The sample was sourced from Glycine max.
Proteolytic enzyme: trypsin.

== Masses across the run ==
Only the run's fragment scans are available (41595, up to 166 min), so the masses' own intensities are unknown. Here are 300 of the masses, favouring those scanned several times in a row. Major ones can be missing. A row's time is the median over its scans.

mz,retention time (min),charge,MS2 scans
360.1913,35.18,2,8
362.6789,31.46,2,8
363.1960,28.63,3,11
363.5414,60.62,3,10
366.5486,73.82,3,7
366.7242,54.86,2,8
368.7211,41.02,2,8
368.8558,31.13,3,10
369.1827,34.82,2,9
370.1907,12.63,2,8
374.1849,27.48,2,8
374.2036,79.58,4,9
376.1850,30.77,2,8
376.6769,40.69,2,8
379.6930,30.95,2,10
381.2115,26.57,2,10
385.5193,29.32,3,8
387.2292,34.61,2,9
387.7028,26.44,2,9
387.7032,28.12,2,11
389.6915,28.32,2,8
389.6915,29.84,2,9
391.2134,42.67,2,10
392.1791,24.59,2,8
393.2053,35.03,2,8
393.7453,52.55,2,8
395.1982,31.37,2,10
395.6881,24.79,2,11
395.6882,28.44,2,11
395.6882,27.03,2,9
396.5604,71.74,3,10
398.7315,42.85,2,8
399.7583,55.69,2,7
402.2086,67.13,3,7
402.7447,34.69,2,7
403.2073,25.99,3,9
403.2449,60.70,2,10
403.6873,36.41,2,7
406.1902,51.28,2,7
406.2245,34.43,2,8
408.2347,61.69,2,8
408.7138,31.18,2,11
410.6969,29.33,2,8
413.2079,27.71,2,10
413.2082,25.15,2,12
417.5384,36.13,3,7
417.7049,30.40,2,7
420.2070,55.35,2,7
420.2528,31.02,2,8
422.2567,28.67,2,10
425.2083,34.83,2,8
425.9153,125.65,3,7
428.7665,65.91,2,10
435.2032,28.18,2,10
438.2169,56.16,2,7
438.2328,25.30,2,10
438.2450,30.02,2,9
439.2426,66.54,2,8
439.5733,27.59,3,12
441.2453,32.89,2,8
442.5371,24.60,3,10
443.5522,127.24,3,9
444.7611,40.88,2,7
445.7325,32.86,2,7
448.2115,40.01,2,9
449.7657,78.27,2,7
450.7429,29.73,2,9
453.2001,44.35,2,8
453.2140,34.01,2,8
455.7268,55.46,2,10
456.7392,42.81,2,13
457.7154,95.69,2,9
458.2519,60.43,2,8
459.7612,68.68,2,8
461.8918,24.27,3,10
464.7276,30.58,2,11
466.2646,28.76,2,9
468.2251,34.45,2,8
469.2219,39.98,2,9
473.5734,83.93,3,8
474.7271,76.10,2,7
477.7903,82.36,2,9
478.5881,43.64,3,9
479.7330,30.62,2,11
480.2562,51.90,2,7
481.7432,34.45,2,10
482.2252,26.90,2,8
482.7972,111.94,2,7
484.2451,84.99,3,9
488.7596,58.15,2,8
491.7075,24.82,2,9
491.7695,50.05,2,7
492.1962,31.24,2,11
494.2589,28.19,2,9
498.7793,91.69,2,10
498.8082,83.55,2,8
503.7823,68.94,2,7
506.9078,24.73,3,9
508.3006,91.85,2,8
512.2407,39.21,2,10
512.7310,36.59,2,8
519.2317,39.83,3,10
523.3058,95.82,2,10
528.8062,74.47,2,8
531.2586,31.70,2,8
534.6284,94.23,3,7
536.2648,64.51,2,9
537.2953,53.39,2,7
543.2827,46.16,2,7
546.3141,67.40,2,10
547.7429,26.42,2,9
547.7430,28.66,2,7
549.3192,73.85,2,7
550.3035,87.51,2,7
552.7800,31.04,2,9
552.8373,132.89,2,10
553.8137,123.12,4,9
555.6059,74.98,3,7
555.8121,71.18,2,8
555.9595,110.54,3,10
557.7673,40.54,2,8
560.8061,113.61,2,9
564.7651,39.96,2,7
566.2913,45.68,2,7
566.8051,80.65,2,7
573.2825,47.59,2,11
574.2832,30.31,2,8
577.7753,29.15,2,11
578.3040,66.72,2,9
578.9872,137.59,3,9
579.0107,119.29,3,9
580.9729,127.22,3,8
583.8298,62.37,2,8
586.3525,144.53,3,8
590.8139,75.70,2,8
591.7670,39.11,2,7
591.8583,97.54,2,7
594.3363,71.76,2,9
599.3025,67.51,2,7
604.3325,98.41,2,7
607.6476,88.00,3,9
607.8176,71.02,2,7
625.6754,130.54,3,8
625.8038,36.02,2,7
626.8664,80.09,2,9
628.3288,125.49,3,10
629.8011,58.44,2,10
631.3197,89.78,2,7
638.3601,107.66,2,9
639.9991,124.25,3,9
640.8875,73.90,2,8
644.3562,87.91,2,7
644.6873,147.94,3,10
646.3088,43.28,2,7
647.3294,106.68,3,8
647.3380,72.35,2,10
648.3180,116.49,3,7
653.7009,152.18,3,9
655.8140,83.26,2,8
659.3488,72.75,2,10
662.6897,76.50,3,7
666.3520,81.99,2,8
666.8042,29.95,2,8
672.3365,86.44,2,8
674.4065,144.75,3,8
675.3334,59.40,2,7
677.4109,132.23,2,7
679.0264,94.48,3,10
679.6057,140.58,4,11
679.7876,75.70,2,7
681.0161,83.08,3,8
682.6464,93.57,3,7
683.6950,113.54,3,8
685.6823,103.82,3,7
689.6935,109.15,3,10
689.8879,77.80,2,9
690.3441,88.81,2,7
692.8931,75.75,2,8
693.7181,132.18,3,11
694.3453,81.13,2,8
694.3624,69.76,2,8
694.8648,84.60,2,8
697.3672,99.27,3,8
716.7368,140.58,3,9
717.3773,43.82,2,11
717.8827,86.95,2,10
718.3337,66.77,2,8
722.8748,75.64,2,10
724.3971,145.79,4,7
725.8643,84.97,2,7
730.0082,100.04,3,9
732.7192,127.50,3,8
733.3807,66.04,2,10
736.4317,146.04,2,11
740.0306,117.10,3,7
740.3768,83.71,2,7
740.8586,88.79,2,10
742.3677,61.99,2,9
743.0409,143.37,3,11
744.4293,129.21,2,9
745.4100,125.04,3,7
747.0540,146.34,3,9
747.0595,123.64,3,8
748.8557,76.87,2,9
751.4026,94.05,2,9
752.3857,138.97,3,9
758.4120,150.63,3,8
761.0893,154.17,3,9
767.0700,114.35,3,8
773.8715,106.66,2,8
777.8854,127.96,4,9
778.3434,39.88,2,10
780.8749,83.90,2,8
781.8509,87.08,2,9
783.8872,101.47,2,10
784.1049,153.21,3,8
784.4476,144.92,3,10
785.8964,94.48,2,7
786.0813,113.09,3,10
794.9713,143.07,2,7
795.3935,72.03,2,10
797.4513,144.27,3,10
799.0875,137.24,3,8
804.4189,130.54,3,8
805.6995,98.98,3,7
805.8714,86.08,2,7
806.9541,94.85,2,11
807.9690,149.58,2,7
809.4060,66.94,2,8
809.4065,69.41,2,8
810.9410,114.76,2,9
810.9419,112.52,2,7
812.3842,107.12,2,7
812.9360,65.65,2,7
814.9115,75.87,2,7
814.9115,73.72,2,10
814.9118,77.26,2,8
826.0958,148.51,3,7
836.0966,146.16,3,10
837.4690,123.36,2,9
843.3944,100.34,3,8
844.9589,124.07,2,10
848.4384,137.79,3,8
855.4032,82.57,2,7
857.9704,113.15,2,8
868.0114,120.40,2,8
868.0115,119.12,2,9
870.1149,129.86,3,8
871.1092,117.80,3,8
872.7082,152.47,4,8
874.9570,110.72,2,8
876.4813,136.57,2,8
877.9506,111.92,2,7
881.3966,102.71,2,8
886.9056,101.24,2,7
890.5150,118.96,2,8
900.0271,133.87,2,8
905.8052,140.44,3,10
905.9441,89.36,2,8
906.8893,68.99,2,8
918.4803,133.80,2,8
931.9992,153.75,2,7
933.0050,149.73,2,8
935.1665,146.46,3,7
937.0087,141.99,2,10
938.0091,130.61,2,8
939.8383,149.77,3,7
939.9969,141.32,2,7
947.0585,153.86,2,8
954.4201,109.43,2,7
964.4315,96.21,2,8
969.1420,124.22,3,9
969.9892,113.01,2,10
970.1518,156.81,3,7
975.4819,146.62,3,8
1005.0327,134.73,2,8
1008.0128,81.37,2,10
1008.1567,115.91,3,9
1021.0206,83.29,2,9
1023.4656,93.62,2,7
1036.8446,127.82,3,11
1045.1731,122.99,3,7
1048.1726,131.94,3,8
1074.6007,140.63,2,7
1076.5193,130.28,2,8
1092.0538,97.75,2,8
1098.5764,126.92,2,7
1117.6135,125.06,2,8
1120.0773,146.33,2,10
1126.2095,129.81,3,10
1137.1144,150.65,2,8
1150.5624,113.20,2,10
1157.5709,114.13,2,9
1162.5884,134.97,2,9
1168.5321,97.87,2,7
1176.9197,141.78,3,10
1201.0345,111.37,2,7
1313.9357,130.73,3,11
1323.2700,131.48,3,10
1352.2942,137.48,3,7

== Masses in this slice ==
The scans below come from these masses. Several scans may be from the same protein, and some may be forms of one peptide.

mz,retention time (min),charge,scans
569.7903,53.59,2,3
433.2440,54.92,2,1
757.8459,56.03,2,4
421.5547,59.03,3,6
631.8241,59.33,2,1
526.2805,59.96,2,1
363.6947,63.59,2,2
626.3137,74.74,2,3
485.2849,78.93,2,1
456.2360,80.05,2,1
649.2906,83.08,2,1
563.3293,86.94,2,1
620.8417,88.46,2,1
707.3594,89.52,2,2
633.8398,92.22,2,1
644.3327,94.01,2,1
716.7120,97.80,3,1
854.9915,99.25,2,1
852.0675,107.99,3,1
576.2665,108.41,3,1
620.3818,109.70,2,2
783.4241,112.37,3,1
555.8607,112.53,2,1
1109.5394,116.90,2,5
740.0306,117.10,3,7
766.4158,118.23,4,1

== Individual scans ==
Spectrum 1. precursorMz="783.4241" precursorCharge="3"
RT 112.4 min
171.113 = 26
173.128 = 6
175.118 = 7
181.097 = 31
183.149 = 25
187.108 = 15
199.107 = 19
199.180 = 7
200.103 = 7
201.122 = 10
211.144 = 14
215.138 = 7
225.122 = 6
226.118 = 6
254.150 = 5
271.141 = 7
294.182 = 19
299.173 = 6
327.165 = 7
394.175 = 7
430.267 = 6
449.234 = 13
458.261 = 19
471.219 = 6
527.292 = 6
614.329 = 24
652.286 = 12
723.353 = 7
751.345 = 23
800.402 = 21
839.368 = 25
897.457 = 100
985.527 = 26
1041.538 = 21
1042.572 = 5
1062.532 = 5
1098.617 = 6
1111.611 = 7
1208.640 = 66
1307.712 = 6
Likeliest peptide: IGSSLIAQAAEVPTLPWSGSHVK
Assignment confidence: 90%
Fragment matches: 171.113 [b2] | 173.128 [int. SL-CO] | 181.097 [int. PT-H2O] | 183.149 [int. LP-CO] | 199.107 [int. PT] | 200.103 [int. AQ] | 201.122 [int. SL] | 211.144 [int. LP] | 215.138 [int. TL] | 271.141 [int. AQA] | 327.165 [b4-H2O] | 430.267 [a5] | 449.234 [y8 2+] | 458.261 [b5] | 527.292 [y5] | 614.329 [y6] | 652.286 [int. PWSGSH] | 800.402 [y7] | 897.457 [y8] | 1208.640 [y11] | 1307.712 [y12]

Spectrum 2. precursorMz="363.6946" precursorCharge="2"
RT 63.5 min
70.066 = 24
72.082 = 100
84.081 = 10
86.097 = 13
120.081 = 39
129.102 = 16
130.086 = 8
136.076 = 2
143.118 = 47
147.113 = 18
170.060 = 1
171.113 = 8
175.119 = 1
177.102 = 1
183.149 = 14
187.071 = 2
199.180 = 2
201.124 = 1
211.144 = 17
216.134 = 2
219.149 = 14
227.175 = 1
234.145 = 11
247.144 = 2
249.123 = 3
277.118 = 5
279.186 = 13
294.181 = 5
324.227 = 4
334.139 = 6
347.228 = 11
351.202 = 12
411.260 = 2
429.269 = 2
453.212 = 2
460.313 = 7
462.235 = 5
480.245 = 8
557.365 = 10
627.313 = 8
Likeliest peptide: not identified

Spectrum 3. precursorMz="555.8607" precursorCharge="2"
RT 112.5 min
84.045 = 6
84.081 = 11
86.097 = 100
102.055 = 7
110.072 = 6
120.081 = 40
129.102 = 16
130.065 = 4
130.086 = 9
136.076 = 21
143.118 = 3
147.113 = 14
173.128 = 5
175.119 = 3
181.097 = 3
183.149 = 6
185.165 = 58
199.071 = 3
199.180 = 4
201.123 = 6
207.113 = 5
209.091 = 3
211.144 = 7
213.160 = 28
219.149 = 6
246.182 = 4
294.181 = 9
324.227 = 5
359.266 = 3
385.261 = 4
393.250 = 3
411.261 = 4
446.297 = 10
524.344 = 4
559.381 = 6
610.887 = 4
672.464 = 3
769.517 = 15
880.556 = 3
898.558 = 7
Likeliest peptide: LVEPLLSLVK
Assignment confidence: 99%
Fragment matches: 84.045 [Imm-E-H2O] | 84.081 [Imm-K-NH3] | 86.097 [Imm-L/I] | 102.055 [Imm-E] | 129.102 [y1-H2O] | 130.086 [y1-NH3] | 147.113 [y1] | 173.128 [int. LS-CO] | 183.149 [int. PL-CO] | 185.165 [a2] | 201.123 [int. LS] | 211.144 [int. PL] | 213.160 [b2] | 246.182 [y2] | 324.227 [int. PLL] | 359.266 [y3] | 385.261 [y7 2+] | 411.261 [int. PLLS] | 446.297 [y4] | 524.344 [int. PLLSL] | 559.381 [y5] | 672.464 [y6] | 769.517 [y7] | 880.556 [y8-H2O] | 898.558 [y8]

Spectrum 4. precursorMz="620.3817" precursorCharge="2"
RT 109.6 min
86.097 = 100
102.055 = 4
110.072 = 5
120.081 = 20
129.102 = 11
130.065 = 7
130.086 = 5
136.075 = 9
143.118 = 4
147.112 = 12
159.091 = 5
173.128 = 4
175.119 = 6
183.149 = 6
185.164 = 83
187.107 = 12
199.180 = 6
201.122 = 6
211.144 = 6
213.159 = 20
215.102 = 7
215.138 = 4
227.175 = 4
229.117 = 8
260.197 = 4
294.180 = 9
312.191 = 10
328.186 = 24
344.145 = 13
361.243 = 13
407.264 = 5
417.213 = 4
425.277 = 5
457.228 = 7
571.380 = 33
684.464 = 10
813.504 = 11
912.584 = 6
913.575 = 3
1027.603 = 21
Likeliest peptide: VIDVELPITIK
Assignment confidence: 99%
Fragment matches: 86.097 [Imm-L/I] | 102.055 [Imm-E] | 129.102 [y1-H2O] | 130.086 [y1-NH3] | 147.112 [y1] | 183.149 [int. LP-CO] | 185.164 [a2] | 187.107 [int. DV-CO] | 201.122 [int. ID-CO] | 211.144 [int. LP] | 213.159 [b2] | 215.102 [int. DV] | 215.138 [int. IT] | 229.117 [int. ID] | 260.197 [y2] | 294.180 [int. PIT-H2O] | 312.191 [int. PIT] | 328.186 [b3] | 344.145 [int. DVE] | 361.243 [y3] | 425.277 [int. LPIT] | 457.228 [int. IDVE] | 571.380 [y5] | 684.464 [y6] | 813.504 [y7] | 1027.603 [y9]

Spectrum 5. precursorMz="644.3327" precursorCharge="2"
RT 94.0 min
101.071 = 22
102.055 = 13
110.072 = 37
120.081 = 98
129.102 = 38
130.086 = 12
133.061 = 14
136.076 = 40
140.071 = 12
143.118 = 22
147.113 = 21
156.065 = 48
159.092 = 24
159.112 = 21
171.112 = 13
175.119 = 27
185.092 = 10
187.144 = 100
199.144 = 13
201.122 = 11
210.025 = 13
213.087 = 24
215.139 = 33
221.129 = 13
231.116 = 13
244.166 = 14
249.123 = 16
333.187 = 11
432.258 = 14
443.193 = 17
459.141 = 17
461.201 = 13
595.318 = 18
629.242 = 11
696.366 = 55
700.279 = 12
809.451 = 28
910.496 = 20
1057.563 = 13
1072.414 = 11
Likeliest peptide: ETFTLTYVTGR
Assignment confidence: 99%
Fragment matches: 102.055 [a1] | 120.081 [Imm-F] | 136.076 [Imm-Y] | 175.119 [y1] | 213.087 [b2-H2O] | 333.187 [y3] | 432.258 [y4] | 461.201 [b4-H2O] | 595.318 [y5] | 696.366 [y6] | 809.451 [y7] | 910.496 [y8] | 1057.563 [y9]

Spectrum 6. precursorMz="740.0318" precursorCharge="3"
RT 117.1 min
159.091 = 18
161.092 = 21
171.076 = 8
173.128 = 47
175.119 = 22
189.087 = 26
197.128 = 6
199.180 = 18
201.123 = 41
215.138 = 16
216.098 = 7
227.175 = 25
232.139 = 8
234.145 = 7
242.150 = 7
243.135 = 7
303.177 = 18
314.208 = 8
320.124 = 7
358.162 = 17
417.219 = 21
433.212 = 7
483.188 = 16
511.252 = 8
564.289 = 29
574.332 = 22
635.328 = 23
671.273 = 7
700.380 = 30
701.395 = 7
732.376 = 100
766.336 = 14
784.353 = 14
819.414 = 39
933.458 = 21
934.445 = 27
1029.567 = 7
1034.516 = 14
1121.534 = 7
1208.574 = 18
Likeliest peptide: TSYGFDILLSSTNSPAFNAGR
Assignment confidence: 99%
Fragment matches: 161.092 [a2] | 171.076 [b2-H2O] | 173.128 [int. LS-CO] | 175.119 [y1] | 189.087 [b2] | 199.180 [int. IL-CO] | 201.123 [int. LS] | 216.098 [int. TN] | 227.175 [int. IL] | 232.139 [y2] | 303.177 [y3] | 314.208 [int. LLS] | 320.124 [int. GFD] | 417.219 [y4] | 433.212 [int. GFDI] | 483.188 [int. YGFD] | 564.289 [y5] | 635.328 [y6] | 671.273 [b6] | 732.376 [y7] | 766.336 [b7-H2O] | 784.353 [b7] | 819.414 [y8] | 933.458 [y9] | 1034.516 [y10] | 1121.534 [y11] | 1208.574 [y12]

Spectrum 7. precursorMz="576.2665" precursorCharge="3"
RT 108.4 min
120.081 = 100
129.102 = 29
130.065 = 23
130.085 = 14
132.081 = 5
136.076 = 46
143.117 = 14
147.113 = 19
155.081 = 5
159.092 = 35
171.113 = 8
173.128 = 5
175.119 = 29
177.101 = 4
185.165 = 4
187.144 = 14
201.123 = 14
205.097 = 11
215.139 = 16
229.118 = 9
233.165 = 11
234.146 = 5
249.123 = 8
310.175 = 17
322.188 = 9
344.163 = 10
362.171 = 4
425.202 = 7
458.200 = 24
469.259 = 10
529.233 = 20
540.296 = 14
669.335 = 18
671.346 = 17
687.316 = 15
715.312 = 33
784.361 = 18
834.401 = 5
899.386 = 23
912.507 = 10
Likeliest peptide: GREDAWLDDEAFFR
Assignment confidence: 99%
Fragment matches: 120.081 [Imm-F] | 159.092 [Imm-W] | 175.119 [y1] | 201.123 [int. LD-CO] | 229.118 [int. LD] | 322.188 [y2] | 458.200 [b4] | 469.259 [y3] | 529.233 [b5] | 540.296 [y4] | 669.335 [y5] | 715.312 [b6] | 784.361 [y6] | 899.386 [y7]

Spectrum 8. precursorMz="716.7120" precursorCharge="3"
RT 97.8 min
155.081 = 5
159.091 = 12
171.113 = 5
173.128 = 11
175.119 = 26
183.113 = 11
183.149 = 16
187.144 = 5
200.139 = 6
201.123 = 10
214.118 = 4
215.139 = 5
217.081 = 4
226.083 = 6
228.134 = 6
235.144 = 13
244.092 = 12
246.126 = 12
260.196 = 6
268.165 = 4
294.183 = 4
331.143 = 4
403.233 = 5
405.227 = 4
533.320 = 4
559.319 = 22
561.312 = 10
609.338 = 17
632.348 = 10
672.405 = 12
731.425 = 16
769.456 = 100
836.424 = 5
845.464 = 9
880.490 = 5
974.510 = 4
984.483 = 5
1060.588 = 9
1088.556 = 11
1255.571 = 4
Likeliest peptide: GPLHGVAVNENYQPLGVIDR
Assignment confidence: 99%
Fragment matches: 155.081 [b2] | 171.113 [int. VA] | 175.119 [y1] | 214.118 [int. VN] | 226.083 [int. NE-H2O] | 228.134 [int. GVA] | 244.092 [int. NE] | 268.165 [b3] | 403.233 [y3] | 405.227 [b4] | 533.320 [a6] | 559.319 [y5] | 561.312 [b6] | 632.348 [b7] | 672.405 [y6] | 731.425 [b8] | 769.456 [y7] | 845.464 [b9] | 880.490 [y8-NH3] | 974.510 [b10] | 1060.588 [y9] | 1088.556 [b11]

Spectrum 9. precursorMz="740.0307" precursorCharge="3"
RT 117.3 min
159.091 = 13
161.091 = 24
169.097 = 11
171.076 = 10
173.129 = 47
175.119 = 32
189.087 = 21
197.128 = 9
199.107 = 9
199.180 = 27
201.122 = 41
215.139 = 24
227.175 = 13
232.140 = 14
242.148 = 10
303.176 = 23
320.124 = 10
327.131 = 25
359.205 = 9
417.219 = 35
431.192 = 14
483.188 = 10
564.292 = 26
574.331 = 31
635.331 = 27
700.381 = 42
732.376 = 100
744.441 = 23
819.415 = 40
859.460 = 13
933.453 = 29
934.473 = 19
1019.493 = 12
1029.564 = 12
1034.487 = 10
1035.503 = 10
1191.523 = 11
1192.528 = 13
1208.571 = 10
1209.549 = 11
The same precursor as scan 6 and at about the same time. The peaks in common include scan 6's y3, y4, y5, y6, y7, y8, y9 and y12.
Likeliest peptide: TSYGFDILLSSTNSPAFNAGR
Assignment confidence: 99%
Fragment matches: 161.091 [a2] | 169.097 [int. PA] | 171.076 [b2-H2O] | 173.129 [int. LS-CO] | 175.119 [y1] | 189.087 [b2] | 199.180 [int. IL-CO] | 201.122 [int. LS] | 227.175 [int. IL] | 232.140 [y2] | 303.176 [y3] | 320.124 [int. GFD] | 417.219 [y4] | 483.188 [int. YGFD] | 564.292 [y5] | 635.331 [y6] | 732.376 [y7] | 819.415 [y8] | 933.453 [y9] | 1034.487 [y10] | 1191.523 [y12-NH3] | 1192.528 [y12-NH3 M+1] | 1208.571 [y12]

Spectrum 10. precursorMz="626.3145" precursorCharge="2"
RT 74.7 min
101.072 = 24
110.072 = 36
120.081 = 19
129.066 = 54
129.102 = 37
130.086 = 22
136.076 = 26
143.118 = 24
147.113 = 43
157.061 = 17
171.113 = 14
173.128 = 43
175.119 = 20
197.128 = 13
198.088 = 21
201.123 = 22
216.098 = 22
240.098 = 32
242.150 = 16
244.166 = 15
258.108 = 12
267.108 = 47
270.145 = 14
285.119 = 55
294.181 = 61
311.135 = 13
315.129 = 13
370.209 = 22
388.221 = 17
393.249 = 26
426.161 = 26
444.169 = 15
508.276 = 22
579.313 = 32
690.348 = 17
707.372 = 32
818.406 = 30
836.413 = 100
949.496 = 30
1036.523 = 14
Likeliest peptide: AGSSIEQADVFK
Assignment confidence: 99%
Fragment matches: 101.072 [a2] | 120.081 [Imm-F] | 129.066 [b2] | 129.102 [y1-H2O] | 130.086 [y1-NH3] | 147.113 [y1] | 173.128 [int. SI-CO] | 198.088 [b3-H2O] | 201.123 [int. SI] | 216.098 [b3] | 240.098 [int. EQ-H2O] | 258.108 [int. EQ] | 285.119 [b4-H2O] | 294.181 [y2] | 315.129 [int. QAD] | 393.249 [y3] | 444.169 [int. EQAD] | 508.276 [y4] | 579.313 [y5] | 690.348 [y6-NH3] | 707.372 [y6] | 818.406 [y7-H2O] | 836.413 [y7] | 949.496 [y8] | 1036.523 [y9]

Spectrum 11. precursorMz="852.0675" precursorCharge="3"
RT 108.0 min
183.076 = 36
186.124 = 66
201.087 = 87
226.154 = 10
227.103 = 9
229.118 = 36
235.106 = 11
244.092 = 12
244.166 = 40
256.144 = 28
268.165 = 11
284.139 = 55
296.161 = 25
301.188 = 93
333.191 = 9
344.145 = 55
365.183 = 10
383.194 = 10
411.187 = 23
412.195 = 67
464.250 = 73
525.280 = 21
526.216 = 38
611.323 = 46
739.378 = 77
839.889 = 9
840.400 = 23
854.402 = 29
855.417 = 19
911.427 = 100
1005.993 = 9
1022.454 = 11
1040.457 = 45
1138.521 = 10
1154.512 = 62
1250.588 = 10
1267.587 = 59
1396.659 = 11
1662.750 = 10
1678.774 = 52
Likeliest peptide: EALDDFGKPWQLNEGDGAFYGPK
Assignment confidence: 99%
Fragment matches: 183.076 [b2-H2O] | 186.124 [int. GK] | 201.087 [b2] | 226.154 [y2-H2O] | 229.118 [int. LD] | 244.092 [int. NE] | 244.166 [y2] | 256.144 [int. PW-CO] | 284.139 [int. PW] | 296.161 [b3-H2O] | 301.188 [y3] | 333.191 [int. FGK] | 344.145 [int. LDD] | 411.187 [b4-H2O] | 412.195 [int. PWQ] | 464.250 [y4] | 525.280 [int. PWQL] | 526.216 [b5-H2O] | 611.323 [y5] | 739.378 [y7] | 839.889 [y15 2+] | 854.402 [y8] | 911.427 [y9] | 1005.993 [y18 2+] | 1022.454 [y10-H2O] | 1040.457 [y10] | 1154.512 [y11] | 1250.588 [y12-NH3] | 1267.587 [y12] | 1678.774 [y15]

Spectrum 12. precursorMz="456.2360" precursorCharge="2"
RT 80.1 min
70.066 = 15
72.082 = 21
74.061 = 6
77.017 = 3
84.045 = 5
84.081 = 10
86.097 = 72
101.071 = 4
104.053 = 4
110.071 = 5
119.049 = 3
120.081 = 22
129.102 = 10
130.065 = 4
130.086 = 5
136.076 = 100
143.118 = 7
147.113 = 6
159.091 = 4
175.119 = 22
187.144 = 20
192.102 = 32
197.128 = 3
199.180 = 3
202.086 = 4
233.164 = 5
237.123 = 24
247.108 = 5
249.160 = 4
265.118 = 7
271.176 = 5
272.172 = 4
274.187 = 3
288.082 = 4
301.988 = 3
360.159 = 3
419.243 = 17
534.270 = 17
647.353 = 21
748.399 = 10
Likeliest peptide: YTIDMIR
Assignment confidence: 99%
Fragment matches: 74.061 [Imm-T] | 86.097 [Imm-L/I] | 104.053 [Imm-M] | 136.076 [Imm-Y] | 175.119 [y1] | 237.123 [a2] | 247.108 [b2-H2O] | 265.118 [b2] | 271.176 [y2-NH3] | 360.159 [int. IDM] | 419.243 [y3] | 534.270 [y4] | 647.353 [y5] | 748.399 [y6]

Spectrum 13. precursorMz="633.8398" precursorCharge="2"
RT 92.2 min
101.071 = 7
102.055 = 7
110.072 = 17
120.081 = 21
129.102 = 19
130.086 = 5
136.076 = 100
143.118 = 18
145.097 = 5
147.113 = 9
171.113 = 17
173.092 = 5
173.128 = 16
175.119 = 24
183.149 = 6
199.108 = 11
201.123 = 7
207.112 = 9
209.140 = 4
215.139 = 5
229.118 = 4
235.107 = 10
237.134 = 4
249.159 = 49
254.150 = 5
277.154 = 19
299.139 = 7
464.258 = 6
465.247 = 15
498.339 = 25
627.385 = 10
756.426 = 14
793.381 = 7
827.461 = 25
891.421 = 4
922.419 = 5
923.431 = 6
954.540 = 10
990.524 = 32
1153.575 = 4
Likeliest peptide: LYYAEEPLLR
Assignment confidence: 99%
Fragment matches: 102.055 [Imm-E] | 136.076 [Imm-Y] | 175.119 [y1] | 207.112 [int. YA-CO] | 235.107 [int. YA] | 249.159 [a2] | 277.154 [b2] | 498.339 [y4] | 627.385 [y5] | 756.426 [y6] | 827.461 [y7] | 990.524 [y8]

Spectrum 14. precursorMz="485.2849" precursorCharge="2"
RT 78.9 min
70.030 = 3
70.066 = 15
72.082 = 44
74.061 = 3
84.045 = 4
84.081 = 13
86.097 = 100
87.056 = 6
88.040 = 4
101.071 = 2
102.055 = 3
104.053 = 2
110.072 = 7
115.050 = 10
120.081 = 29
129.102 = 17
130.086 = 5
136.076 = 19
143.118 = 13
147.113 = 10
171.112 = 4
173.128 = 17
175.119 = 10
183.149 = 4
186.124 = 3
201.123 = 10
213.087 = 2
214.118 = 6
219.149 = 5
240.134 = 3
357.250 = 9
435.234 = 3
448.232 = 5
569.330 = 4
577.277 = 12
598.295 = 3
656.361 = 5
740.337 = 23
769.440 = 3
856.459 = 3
Likeliest peptide: LSLSPDPIK
Assignment confidence: 99%
Fragment matches: 70.066 [Imm-P] | 84.081 [Imm-K-NH3] | 86.097 [Imm-L/I] | 88.040 [Imm-D] | 129.102 [y1-H2O] | 130.086 [y1-NH3] | 147.113 [y1] | 173.128 [a2] | 201.123 [b2] | 357.250 [y3] | 569.330 [y5] | 656.361 [y6] | 769.440 [y7]

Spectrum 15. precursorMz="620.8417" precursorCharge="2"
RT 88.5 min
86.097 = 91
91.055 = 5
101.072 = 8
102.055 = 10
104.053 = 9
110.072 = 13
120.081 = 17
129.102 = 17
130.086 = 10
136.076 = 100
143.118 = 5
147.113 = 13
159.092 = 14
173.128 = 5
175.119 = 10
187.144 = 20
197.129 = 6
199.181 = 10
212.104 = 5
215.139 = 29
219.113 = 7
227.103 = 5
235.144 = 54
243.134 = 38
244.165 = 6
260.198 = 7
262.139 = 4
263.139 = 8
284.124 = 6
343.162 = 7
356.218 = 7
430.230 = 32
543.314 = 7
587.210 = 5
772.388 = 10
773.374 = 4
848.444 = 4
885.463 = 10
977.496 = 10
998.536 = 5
Likeliest peptide: IEIINDLPADK
Assignment confidence: 99%
Fragment matches: 86.097 [Imm-L/I] | 102.055 [Imm-E] | 129.102 [y1-H2O] | 130.086 [y1-NH3] | 147.113 [y1] | 215.139 [a2] | 243.134 [b2] | 262.139 [y2] | 284.124 [int. PAD] | 343.162 [int. IND] | 356.218 [b3] | 430.230 [y4] | 543.314 [y5] | 772.388 [y7] | 885.463 [y8]

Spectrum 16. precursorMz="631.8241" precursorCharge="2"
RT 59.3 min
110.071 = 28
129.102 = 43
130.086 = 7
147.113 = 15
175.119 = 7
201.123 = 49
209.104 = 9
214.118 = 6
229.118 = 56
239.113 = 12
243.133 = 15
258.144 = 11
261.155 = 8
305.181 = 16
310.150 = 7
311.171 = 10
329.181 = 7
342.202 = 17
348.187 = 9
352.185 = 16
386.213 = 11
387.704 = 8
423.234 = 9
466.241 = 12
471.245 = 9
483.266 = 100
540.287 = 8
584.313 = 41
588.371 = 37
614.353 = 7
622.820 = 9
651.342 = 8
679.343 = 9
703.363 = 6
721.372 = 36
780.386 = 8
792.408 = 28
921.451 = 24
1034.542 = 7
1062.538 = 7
Likeliest peptide: DLLEAHTPPGGR
Assignment confidence: 90%
Fragment matches: 110.071 [Imm-H] | 175.119 [y1] | 201.123 [a2] | 209.104 [int. AH] | 229.118 [b2] | 239.113 [int. HT] | 243.133 [int. LE] | 310.150 [int. AHT] | 342.202 [b3] | 352.185 [y7-H2O 2+] | 386.213 [y4] | 387.704 [y8-H2O 2+] | 466.241 [y5-NH3] | 471.245 [b4] | 483.266 [y5] | 584.313 [y6] | 622.820 [precursor-H2O 2+] | 651.342 [a6] | 679.343 [b6] | 703.363 [y7-H2O] | 721.372 [y7] | 780.386 [b7] | 792.408 [y8] | 921.451 [y9] | 1034.542 [y10]

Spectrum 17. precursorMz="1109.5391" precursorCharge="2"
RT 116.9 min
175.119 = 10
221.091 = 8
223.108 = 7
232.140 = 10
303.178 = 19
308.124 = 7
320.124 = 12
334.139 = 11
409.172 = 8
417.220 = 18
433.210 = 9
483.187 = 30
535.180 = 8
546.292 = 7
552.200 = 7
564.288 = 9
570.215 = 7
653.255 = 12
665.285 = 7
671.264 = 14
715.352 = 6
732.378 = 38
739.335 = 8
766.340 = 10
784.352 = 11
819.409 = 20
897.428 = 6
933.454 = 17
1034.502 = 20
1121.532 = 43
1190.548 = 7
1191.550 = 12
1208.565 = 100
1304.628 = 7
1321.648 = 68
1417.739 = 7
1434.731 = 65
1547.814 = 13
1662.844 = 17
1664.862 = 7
The same neutral mass as scan 9, at another charge and at about the same time. The peaks in common include scan 9's y3, y4, y5, y7, y8, y9, y10 and y12.
Likeliest peptide: TSYGFDILLSSTNSPAFNAGR
Assignment confidence: 99%
Fragment matches: 175.119 [y1] | 221.091 [int. YG] | 232.140 [y2] | 303.178 [y3] | 308.124 [int. SYG] | 320.124 [int. GFD] | 334.139 [b3-H2O] | 409.172 [b4] | 417.220 [y4] | 433.210 [int. GFDI] | 483.187 [int. YGFD] | 564.288 [y5] | 653.255 [b6-H2O] | 671.264 [b6] | 715.352 [y7-NH3] | 732.378 [y7] | 766.340 [b7-H2O] | 784.352 [b7] | 819.409 [y8] | 897.428 [b8] | 933.454 [y9] | 1034.502 [y10] | 1121.532 [y11] | 1190.548 [y12-H2O] | 1208.565 [y12] | 1304.628 [y13-NH3] | 1321.648 [y13] | 1434.731 [y14] | 1547.814 [y15] | 1662.844 [y16]

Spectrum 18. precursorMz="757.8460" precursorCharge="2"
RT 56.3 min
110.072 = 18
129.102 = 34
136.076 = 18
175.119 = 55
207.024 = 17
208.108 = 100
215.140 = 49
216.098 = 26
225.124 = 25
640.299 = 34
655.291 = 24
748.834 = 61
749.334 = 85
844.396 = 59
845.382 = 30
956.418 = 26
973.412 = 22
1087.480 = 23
Likeliest peptide: QPTTNEGFSSYQR
Assignment confidence: 85%
Fragment matches: 136.076 [Imm-Y] | 175.119 [y1] | 208.108 [b2-H2O] | 216.098 [int. TN] | 640.299 [y5] | 748.834 [precursor-H2O 2+] | 749.334 [precursor-NH3 2+] | 844.396 [y7] | 956.418 [y8-NH3] | 1087.480 [y9]

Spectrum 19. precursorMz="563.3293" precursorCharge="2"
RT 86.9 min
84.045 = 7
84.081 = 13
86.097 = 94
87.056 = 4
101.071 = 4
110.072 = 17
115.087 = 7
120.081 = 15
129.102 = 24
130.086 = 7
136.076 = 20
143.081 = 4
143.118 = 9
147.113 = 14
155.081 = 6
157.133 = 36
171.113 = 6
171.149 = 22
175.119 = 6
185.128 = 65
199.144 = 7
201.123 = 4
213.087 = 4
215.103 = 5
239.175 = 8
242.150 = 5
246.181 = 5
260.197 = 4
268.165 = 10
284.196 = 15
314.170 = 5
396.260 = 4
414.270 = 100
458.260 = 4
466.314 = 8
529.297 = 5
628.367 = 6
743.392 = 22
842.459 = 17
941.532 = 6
Likeliest peptide: LAVVDVDPGLK
Assignment confidence: 99%
Fragment matches: 84.081 [Imm-K-NH3] | 86.097 [Imm-L/I] | 129.102 [y1-H2O] | 130.086 [y1-NH3] | 143.118 [int. AV-CO] | 147.113 [y1] | 155.081 [int. PG] | 157.133 [a2] | 171.113 [int. AV] | 171.149 [int. VV-CO] | 185.128 [b2] | 199.144 [int. VV] | 213.087 [int. DP] | 215.103 [int. VD] | 260.197 [y2] | 268.165 [int. PGL] | 284.196 [b3] | 314.170 [int. VVD] | 396.260 [y4-H2O] | 414.270 [y4] | 529.297 [y5] | 628.367 [y6] | 743.392 [y7] | 842.459 [y8] | 941.532 [y9]

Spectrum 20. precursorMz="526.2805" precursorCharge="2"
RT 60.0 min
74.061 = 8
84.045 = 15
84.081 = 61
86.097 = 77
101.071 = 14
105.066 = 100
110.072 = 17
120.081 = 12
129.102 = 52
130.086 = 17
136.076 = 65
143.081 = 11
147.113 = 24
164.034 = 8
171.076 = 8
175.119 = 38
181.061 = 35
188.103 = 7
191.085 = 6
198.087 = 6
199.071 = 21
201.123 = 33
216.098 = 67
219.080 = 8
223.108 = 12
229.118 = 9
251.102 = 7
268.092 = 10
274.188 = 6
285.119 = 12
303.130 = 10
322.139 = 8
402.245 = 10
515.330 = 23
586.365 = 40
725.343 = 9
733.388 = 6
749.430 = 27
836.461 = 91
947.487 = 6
Likeliest peptide: SQSYALQVR
Assignment confidence: 99%
Fragment matches: 84.045 [Imm-Q-NH3] | 86.097 [Imm-L/I] | 101.071 [Imm-Q] | 136.076 [Imm-Y] | 175.119 [y1] | 188.103 [a2] | 198.087 [b2-H2O] | 199.071 [b2-NH3] | 216.098 [b2] | 223.108 [int. SY-CO] | 251.102 [int. SY] | 274.188 [y2] | 285.119 [b3-H2O] | 303.130 [b3] | 322.139 [int. SYA] | 402.245 [y3] | 515.330 [y4] | 586.365 [y5] | 749.430 [y6] | 836.461 [y7] | 947.487 [y8-NH3]

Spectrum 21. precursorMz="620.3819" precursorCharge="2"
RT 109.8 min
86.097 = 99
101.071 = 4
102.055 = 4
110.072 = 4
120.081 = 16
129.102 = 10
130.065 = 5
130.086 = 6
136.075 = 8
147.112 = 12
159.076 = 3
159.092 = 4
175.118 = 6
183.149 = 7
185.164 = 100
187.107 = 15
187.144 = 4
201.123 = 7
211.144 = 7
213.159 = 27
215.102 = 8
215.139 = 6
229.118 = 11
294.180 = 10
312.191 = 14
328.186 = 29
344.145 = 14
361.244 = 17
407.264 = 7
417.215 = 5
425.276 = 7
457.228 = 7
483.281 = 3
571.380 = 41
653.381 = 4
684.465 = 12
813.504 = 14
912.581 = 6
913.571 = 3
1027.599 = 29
The same precursor as scan 4 and at about the same time. Recurring here: that scan's b2, b3, y1, y3, y5, y6, y7 and y9.
Likeliest peptide: VIDVELPITIK
Assignment confidence: 99%
Fragment matches: 86.097 [Imm-L/I] | 102.055 [Imm-E] | 129.102 [y1-H2O] | 130.086 [y1-NH3] | 147.112 [y1] | 183.149 [int. LP-CO] | 185.164 [a2] | 187.107 [int. DV-CO] | 187.144 [int. IT-CO] | 201.123 [int. ID-CO] | 211.144 [int. LP] | 213.159 [b2] | 215.102 [int. DV] | 215.139 [int. IT] | 229.118 [int. ID] | 294.180 [int. PIT-H2O] | 312.191 [int. PIT] | 328.186 [b3] | 344.145 [int. DVE] | 361.244 [y3] | 425.276 [int. LPIT] | 457.228 [int. IDVE] | 571.380 [y5] | 684.465 [y6] | 813.504 [y7] | 912.581 [y8] | 1027.599 [y9]

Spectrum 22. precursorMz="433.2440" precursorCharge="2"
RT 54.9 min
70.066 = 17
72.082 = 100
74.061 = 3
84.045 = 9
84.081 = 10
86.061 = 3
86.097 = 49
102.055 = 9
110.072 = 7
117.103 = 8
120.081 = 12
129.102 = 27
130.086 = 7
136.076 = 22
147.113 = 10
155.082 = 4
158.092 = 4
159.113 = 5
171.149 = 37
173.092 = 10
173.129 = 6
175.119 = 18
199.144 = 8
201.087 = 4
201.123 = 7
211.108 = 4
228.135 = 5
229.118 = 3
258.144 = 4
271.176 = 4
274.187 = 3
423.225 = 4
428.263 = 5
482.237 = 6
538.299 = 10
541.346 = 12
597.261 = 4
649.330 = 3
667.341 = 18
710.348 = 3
Likeliest peptide: VVESYIR
Assignment confidence: 90%
Fragment matches: 72.082 [Imm-V] | 84.045 [Imm-E-H2O] | 86.097 [Imm-L/I] | 102.055 [Imm-E] | 136.076 [Imm-Y] | 158.092 [y1-NH3] | 171.149 [a2] | 175.119 [y1] | 199.144 [b2] | 201.123 [int. VE-CO] | 211.108 [int. VE-H2O] | 229.118 [int. VE] | 271.176 [y2-NH3] | 538.299 [y4] | 649.330 [y5-H2O] | 667.341 [y5]

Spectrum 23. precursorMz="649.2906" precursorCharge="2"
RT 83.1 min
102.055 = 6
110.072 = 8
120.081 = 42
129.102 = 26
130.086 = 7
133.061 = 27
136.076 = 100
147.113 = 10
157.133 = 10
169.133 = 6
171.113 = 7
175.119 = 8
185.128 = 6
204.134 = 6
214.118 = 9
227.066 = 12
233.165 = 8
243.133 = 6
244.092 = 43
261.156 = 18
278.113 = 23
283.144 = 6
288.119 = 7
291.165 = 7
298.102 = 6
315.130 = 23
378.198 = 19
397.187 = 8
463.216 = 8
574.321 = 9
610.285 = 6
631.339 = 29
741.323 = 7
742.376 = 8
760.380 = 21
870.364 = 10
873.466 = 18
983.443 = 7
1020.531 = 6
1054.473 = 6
Likeliest peptide: DQALEMFSDNK
Assignment confidence: 99%
Fragment matches: 102.055 [Imm-E] | 120.081 [Imm-F] | 129.102 [y1-H2O] | 130.086 [y1-NH3] | 147.113 [y1] | 227.066 [b2-NH3] | 244.092 [b2] | 261.156 [y2] | 298.102 [b3-NH3] | 315.130 [b3] | 463.216 [y4] | 610.285 [y5] | 741.323 [y6] | 870.364 [y7] | 983.443 [y8] | 1054.473 [y9]
Probably co-isolated: GGYFLEGPVSGSK/2 at m/z 649.32, with 278.113 [b3] | 291.165 [y3] | 378.198 [y4] | 574.321 [y6] | 631.339 [y7] | 760.380 [y8] | 873.466 [y9] | 1020.531 [y10]

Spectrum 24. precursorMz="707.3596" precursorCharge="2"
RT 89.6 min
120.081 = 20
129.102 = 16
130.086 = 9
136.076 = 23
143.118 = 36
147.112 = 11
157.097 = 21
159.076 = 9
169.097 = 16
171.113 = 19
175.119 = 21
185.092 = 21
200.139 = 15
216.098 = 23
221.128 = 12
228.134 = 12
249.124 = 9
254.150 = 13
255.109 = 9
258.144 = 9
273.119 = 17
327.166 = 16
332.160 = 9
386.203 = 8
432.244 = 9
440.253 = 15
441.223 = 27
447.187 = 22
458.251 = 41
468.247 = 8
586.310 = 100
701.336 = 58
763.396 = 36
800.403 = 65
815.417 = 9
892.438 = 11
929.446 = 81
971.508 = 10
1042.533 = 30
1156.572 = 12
Likeliest peptide: VGTNLEVDGAPWR
Assignment confidence: 99%
Fragment matches: 129.102 [a2] | 157.097 [b2] | 159.076 [int. GT] | 169.097 [int. AP] | 175.119 [y1] | 200.139 [int. NL-CO] | 216.098 [int. TN] | 228.134 [int. NL] | 255.109 [int. GTN-H2O] | 258.144 [b3] | 273.119 [int. GTN] | 386.203 [int. GTNL] | 441.223 [y3-NH3] | 458.251 [y3] | 468.247 [b5-NH3] | 586.310 [y5] | 701.336 [y6] | 800.403 [y7] | 929.446 [y8] | 1042.533 [y9] | 1156.572 [y10]

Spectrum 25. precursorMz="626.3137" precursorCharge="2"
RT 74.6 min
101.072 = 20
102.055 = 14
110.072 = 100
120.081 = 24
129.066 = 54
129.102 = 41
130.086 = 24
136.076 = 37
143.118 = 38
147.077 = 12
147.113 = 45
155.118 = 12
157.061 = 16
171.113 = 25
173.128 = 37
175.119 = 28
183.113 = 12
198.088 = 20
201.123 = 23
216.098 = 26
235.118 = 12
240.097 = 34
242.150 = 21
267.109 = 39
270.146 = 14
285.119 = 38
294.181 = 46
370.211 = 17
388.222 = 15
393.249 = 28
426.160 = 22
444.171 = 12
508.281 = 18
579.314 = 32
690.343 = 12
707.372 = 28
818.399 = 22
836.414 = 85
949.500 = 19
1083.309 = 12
Same precursor as scan 10 and at about the same time. Recurring here: scan 10's y1, y2, y3, y4, y5, y6, y7 and y8.
Likeliest peptide: AGSSIEQADVFK
Assignment confidence: 99%
Fragment matches: 101.072 [a2] | 102.055 [Imm-E] | 120.081 [Imm-F] | 129.066 [b2] | 129.102 [y1-H2O] | 130.086 [y1-NH3] | 147.113 [y1] | 173.128 [int. SI-CO] | 183.113 [int. SI-H2O] | 198.088 [b3-H2O] | 201.123 [int. SI] | 216.098 [b3] | 285.119 [b4-H2O] | 294.181 [y2] | 393.249 [y3] | 444.171 [int. EQAD] | 508.281 [y4] | 579.314 [y5] | 690.343 [y6-NH3] | 707.372 [y6] | 818.399 [y7-H2O] | 836.414 [y7] | 949.500 [y8]

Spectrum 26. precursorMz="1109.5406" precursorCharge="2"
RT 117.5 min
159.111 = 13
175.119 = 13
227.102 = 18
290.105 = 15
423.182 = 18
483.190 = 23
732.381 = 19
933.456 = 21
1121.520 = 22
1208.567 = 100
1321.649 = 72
The same precursor as scan 17. Shared peaks include scan 17's y1, y7, y9, y12 and y13.
Likeliest peptide: TSYGFDILLSSTNSPAFNAGR
Assignment confidence: 90%
Fragment matches: 175.119 [y1] | 483.190 [int. YGFD] | 732.381 [y7] | 933.456 [y9] | 1208.567 [y12] | 1321.649 [y13]

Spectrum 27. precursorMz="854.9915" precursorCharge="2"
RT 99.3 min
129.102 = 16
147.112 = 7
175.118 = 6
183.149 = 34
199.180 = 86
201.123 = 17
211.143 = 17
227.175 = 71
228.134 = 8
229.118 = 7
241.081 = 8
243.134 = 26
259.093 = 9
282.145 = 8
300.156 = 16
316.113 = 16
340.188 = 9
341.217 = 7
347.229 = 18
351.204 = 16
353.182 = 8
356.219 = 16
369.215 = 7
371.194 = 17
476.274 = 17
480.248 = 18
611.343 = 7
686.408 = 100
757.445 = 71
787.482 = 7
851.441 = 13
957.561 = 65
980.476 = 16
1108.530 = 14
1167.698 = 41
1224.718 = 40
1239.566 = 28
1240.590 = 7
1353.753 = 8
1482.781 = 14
Likeliest peptide: IIEEGPITVAPIETVK
Assignment confidence: 99%
Fragment matches: 129.102 [y1-H2O] | 147.112 [y1] | 183.149 [int. PI-CO] | 199.180 [a2] | 201.123 [int. TV] | 211.143 [int. PI] | 227.175 [b2] | 241.081 [int. EE-H2O] | 243.134 [int. IE] | 259.093 [int. EE] | 316.113 [int. EEG] | 340.188 [int. PIE] | 347.229 [y3] | 356.219 [b3] | 369.215 [int. GPIT] | 476.274 [y4] | 686.408 [y6] | 757.445 [y7] | 957.561 [y9] | 1167.698 [y11] | 1224.718 [y12] | 1353.753 [y13]

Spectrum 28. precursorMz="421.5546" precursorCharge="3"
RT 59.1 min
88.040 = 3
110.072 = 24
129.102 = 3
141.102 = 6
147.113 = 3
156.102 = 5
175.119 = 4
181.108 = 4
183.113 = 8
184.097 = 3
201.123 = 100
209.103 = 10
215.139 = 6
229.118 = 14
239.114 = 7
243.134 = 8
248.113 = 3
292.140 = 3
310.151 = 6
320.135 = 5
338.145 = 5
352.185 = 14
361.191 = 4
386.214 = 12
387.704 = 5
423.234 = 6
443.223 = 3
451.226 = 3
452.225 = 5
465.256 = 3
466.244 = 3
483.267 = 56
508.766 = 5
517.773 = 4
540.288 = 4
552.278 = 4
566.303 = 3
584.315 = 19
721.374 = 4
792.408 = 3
The same neutral mass as scan 16, at another charge and at about the same time. Recurring here: scan 16's b2, y1, y4, y5, y6, y7 and y8.
Likeliest peptide: DLLEAHTPPGGR
Assignment confidence: 99%
Fragment matches: 88.040 [a1] | 110.072 [Imm-H] | 175.119 [y1] | 181.108 [int. AH-CO] | 201.123 [a2] | 209.103 [int. AH] | 215.139 [int. LE-CO] | 229.118 [b2] | 239.114 [int. HT] | 243.134 [int. LE] | 292.140 [int. AHT-H2O] | 310.151 [int. AHT] | 320.135 [int. EAH-H2O] | 338.145 [int. EAH] | 352.185 [y7-H2O 2+] | 361.191 [y7 2+] | 386.214 [y4] | 387.704 [y8-H2O 2+] | 451.226 [int. LEAH] | 452.225 [y9-H2O 2+] | 466.244 [y5-NH3] | 483.267 [y5] | 508.766 [y10-H2O 2+] | 517.773 [y10 2+] | 566.303 [y6-H2O] | 584.315 [y6] | 721.374 [y7] | 792.408 [y8]

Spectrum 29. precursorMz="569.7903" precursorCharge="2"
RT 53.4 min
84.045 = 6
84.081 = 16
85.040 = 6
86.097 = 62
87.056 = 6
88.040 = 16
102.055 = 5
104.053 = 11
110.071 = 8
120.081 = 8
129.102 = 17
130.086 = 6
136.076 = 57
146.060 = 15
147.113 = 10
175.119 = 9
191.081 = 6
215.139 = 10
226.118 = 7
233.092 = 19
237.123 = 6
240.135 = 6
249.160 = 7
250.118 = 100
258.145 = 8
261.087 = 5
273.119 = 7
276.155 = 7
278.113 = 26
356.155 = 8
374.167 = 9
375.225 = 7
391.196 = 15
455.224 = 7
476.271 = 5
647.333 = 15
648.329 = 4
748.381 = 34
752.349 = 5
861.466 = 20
Likeliest peptide: NYITGNTVEK
Assignment confidence: 99%
Fragment matches: 84.045 [Imm-E-H2O] | 84.081 [Imm-K-NH3] | 86.097 [Imm-L/I] | 87.056 [a1] | 102.055 [Imm-E] | 129.102 [y1-H2O] | 130.086 [y1-NH3] | 136.076 [Imm-Y] | 147.113 [y1] | 215.139 [int. IT] | 250.118 [a2] | 258.145 [y2-H2O] | 261.087 [b2-NH3] | 273.119 [int. TGN] | 276.155 [y2] | 278.113 [b2] | 374.167 [b3-NH3] | 375.225 [y3] | 391.196 [b3] | 476.271 [y4] | 647.333 [y6] | 748.381 [y7] | 861.466 [y8]

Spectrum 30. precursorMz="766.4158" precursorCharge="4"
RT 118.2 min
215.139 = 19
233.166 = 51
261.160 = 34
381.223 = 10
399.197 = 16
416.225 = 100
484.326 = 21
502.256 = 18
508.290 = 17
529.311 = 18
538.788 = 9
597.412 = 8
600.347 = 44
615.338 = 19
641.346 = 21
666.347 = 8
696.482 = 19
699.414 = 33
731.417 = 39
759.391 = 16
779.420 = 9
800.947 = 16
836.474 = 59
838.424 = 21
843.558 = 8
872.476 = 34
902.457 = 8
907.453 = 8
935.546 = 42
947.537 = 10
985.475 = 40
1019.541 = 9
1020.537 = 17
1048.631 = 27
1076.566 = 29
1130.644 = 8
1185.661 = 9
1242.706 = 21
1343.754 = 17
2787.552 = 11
Likeliest peptide: LNHHLSGLFGVSSLAWTGHLVHVAIPGSR
Assignment confidence: 99%
Fragment matches: 233.166 [int. LF-CO] | 261.160 [int. LF] | 399.197 [y4-NH3] | 416.225 [y4] | 502.256 [b4] | 529.311 [y5] | 538.788 [b10 2+] | 600.347 [y6] | 615.338 [b5] | 666.347 [b13-H2O 2+] | 699.414 [y7] | 759.391 [b7] | 800.947 [y15 2+] | 836.474 [y8] | 872.476 [b8] | 902.457 [b17-NH3 2+] | 935.546 [y9] | 1019.541 [b9] | 1048.631 [y10] | 1076.566 [b10] | 1242.706 [y12] | 1343.754 [y13]

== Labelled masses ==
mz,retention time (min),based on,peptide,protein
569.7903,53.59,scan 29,NYITGNTVEK,Elongation factor P (I1N388)
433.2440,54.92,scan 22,VVESYIR,Uncharacterized protein (I1KA18)
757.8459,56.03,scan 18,QPTTNEGFSSYQR,Uncharacterized protein (I1KA18)
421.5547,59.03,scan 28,DLLEAHTPPGGR,psaB
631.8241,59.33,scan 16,DLLEAHTPPGGR,psaB
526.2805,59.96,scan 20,SQSYALQVR,threonine--tRNA ligase (I1J5B4)
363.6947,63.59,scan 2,unknown,-
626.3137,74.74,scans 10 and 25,AGSSIEQADVFK,Elongation factor P (I1N388)
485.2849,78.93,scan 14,LSLSPDPIK,threonine--tRNA ligase (I1J5B4)
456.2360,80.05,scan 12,YTIDMIR,Uncharacterized protein (I1KA18)
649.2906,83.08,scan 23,DQALEMFSDNK,threonine--tRNA ligase (I1J5B4)
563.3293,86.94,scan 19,LAVVDVDPGLK,Elongation factor P (I1N388)
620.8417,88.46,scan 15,IEIINDLPADK,threonine--tRNA ligase (I1J5B4)
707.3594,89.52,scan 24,VGTNLEVDGAPWR,Elongation factor P (I1N388)
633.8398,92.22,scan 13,LYYAEEPLLR,Uncharacterized protein (I1KA18)
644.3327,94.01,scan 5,ETFTLTYVTGR,Uncharacterized protein (I1KA18)
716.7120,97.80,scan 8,GPLHGVAVNENYQPLGVIDR,Uncharacterized protein (I1KA18)
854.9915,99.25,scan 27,IIEEGPITVAPIETVK,Uncharacterized protein (I1KA18)
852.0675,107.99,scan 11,EALDDFGKPWQLNEGDGAFYGPK,threonine--tRNA ligase (I1J5B4)
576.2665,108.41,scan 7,GREDAWLDDEAFFR,Uncharacterized protein (I1KA18)
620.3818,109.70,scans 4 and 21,VIDVELPITIK,Elongation factor P (I1N388)
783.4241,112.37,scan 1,IGSSLIAQAAEVPTLPWSGSHVK,Uncharacterized protein (I1KA18)
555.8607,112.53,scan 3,LVEPLLSLVK,Uncharacterized protein (I1KA18)
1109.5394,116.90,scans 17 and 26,TSYGFDILLSSTNSPAFNAGR,psaB
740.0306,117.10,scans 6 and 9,TSYGFDILLSSTNSPAFNAGR,psaB
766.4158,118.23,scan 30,LNHHLSGLFGVSSLAWTGHLVHVAIPGSR,psaB

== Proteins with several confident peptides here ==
- Scans 1, 3, 5, 7, 8, 12, 13, 18, 22 and 27: 10 peptides of Uncharacterized protein (LOC100803679, I1KA18). These scans cover residues 165-187, 303-318, 608-614, 883-892, 1072-1078, 1254-1263, 1318-1330, 1487-1506, 1735-1745 and 2182-2195 of its 2260 residues.
- Scans 4, 10, 19, 21, 24, 25 and 29: 5 peptides of Elongation factor P (GLYMA_18G213900, I1N388). These scans cover residues 57-69, 91-100, 104-115 and 168-189 of its 233 residues.
- Scans 6, 9, 16, 17, 26, 28 and 30: 3 peptides of Photosystem I P700 chlorophyll a apoprotein A2 (psaB, Q2PMU2). These scans cover residues 175-203, 303-314 and 470-490 of its 734 residues.
- Scans 11, 14, 15, 20 and 23: 5 peptides of threonine--tRNA ligase (LOC100812652, I1J5B4). These scans cover residues 76-84, 226-236, 239-249, 523-545 and 632-640 of its 717 residues.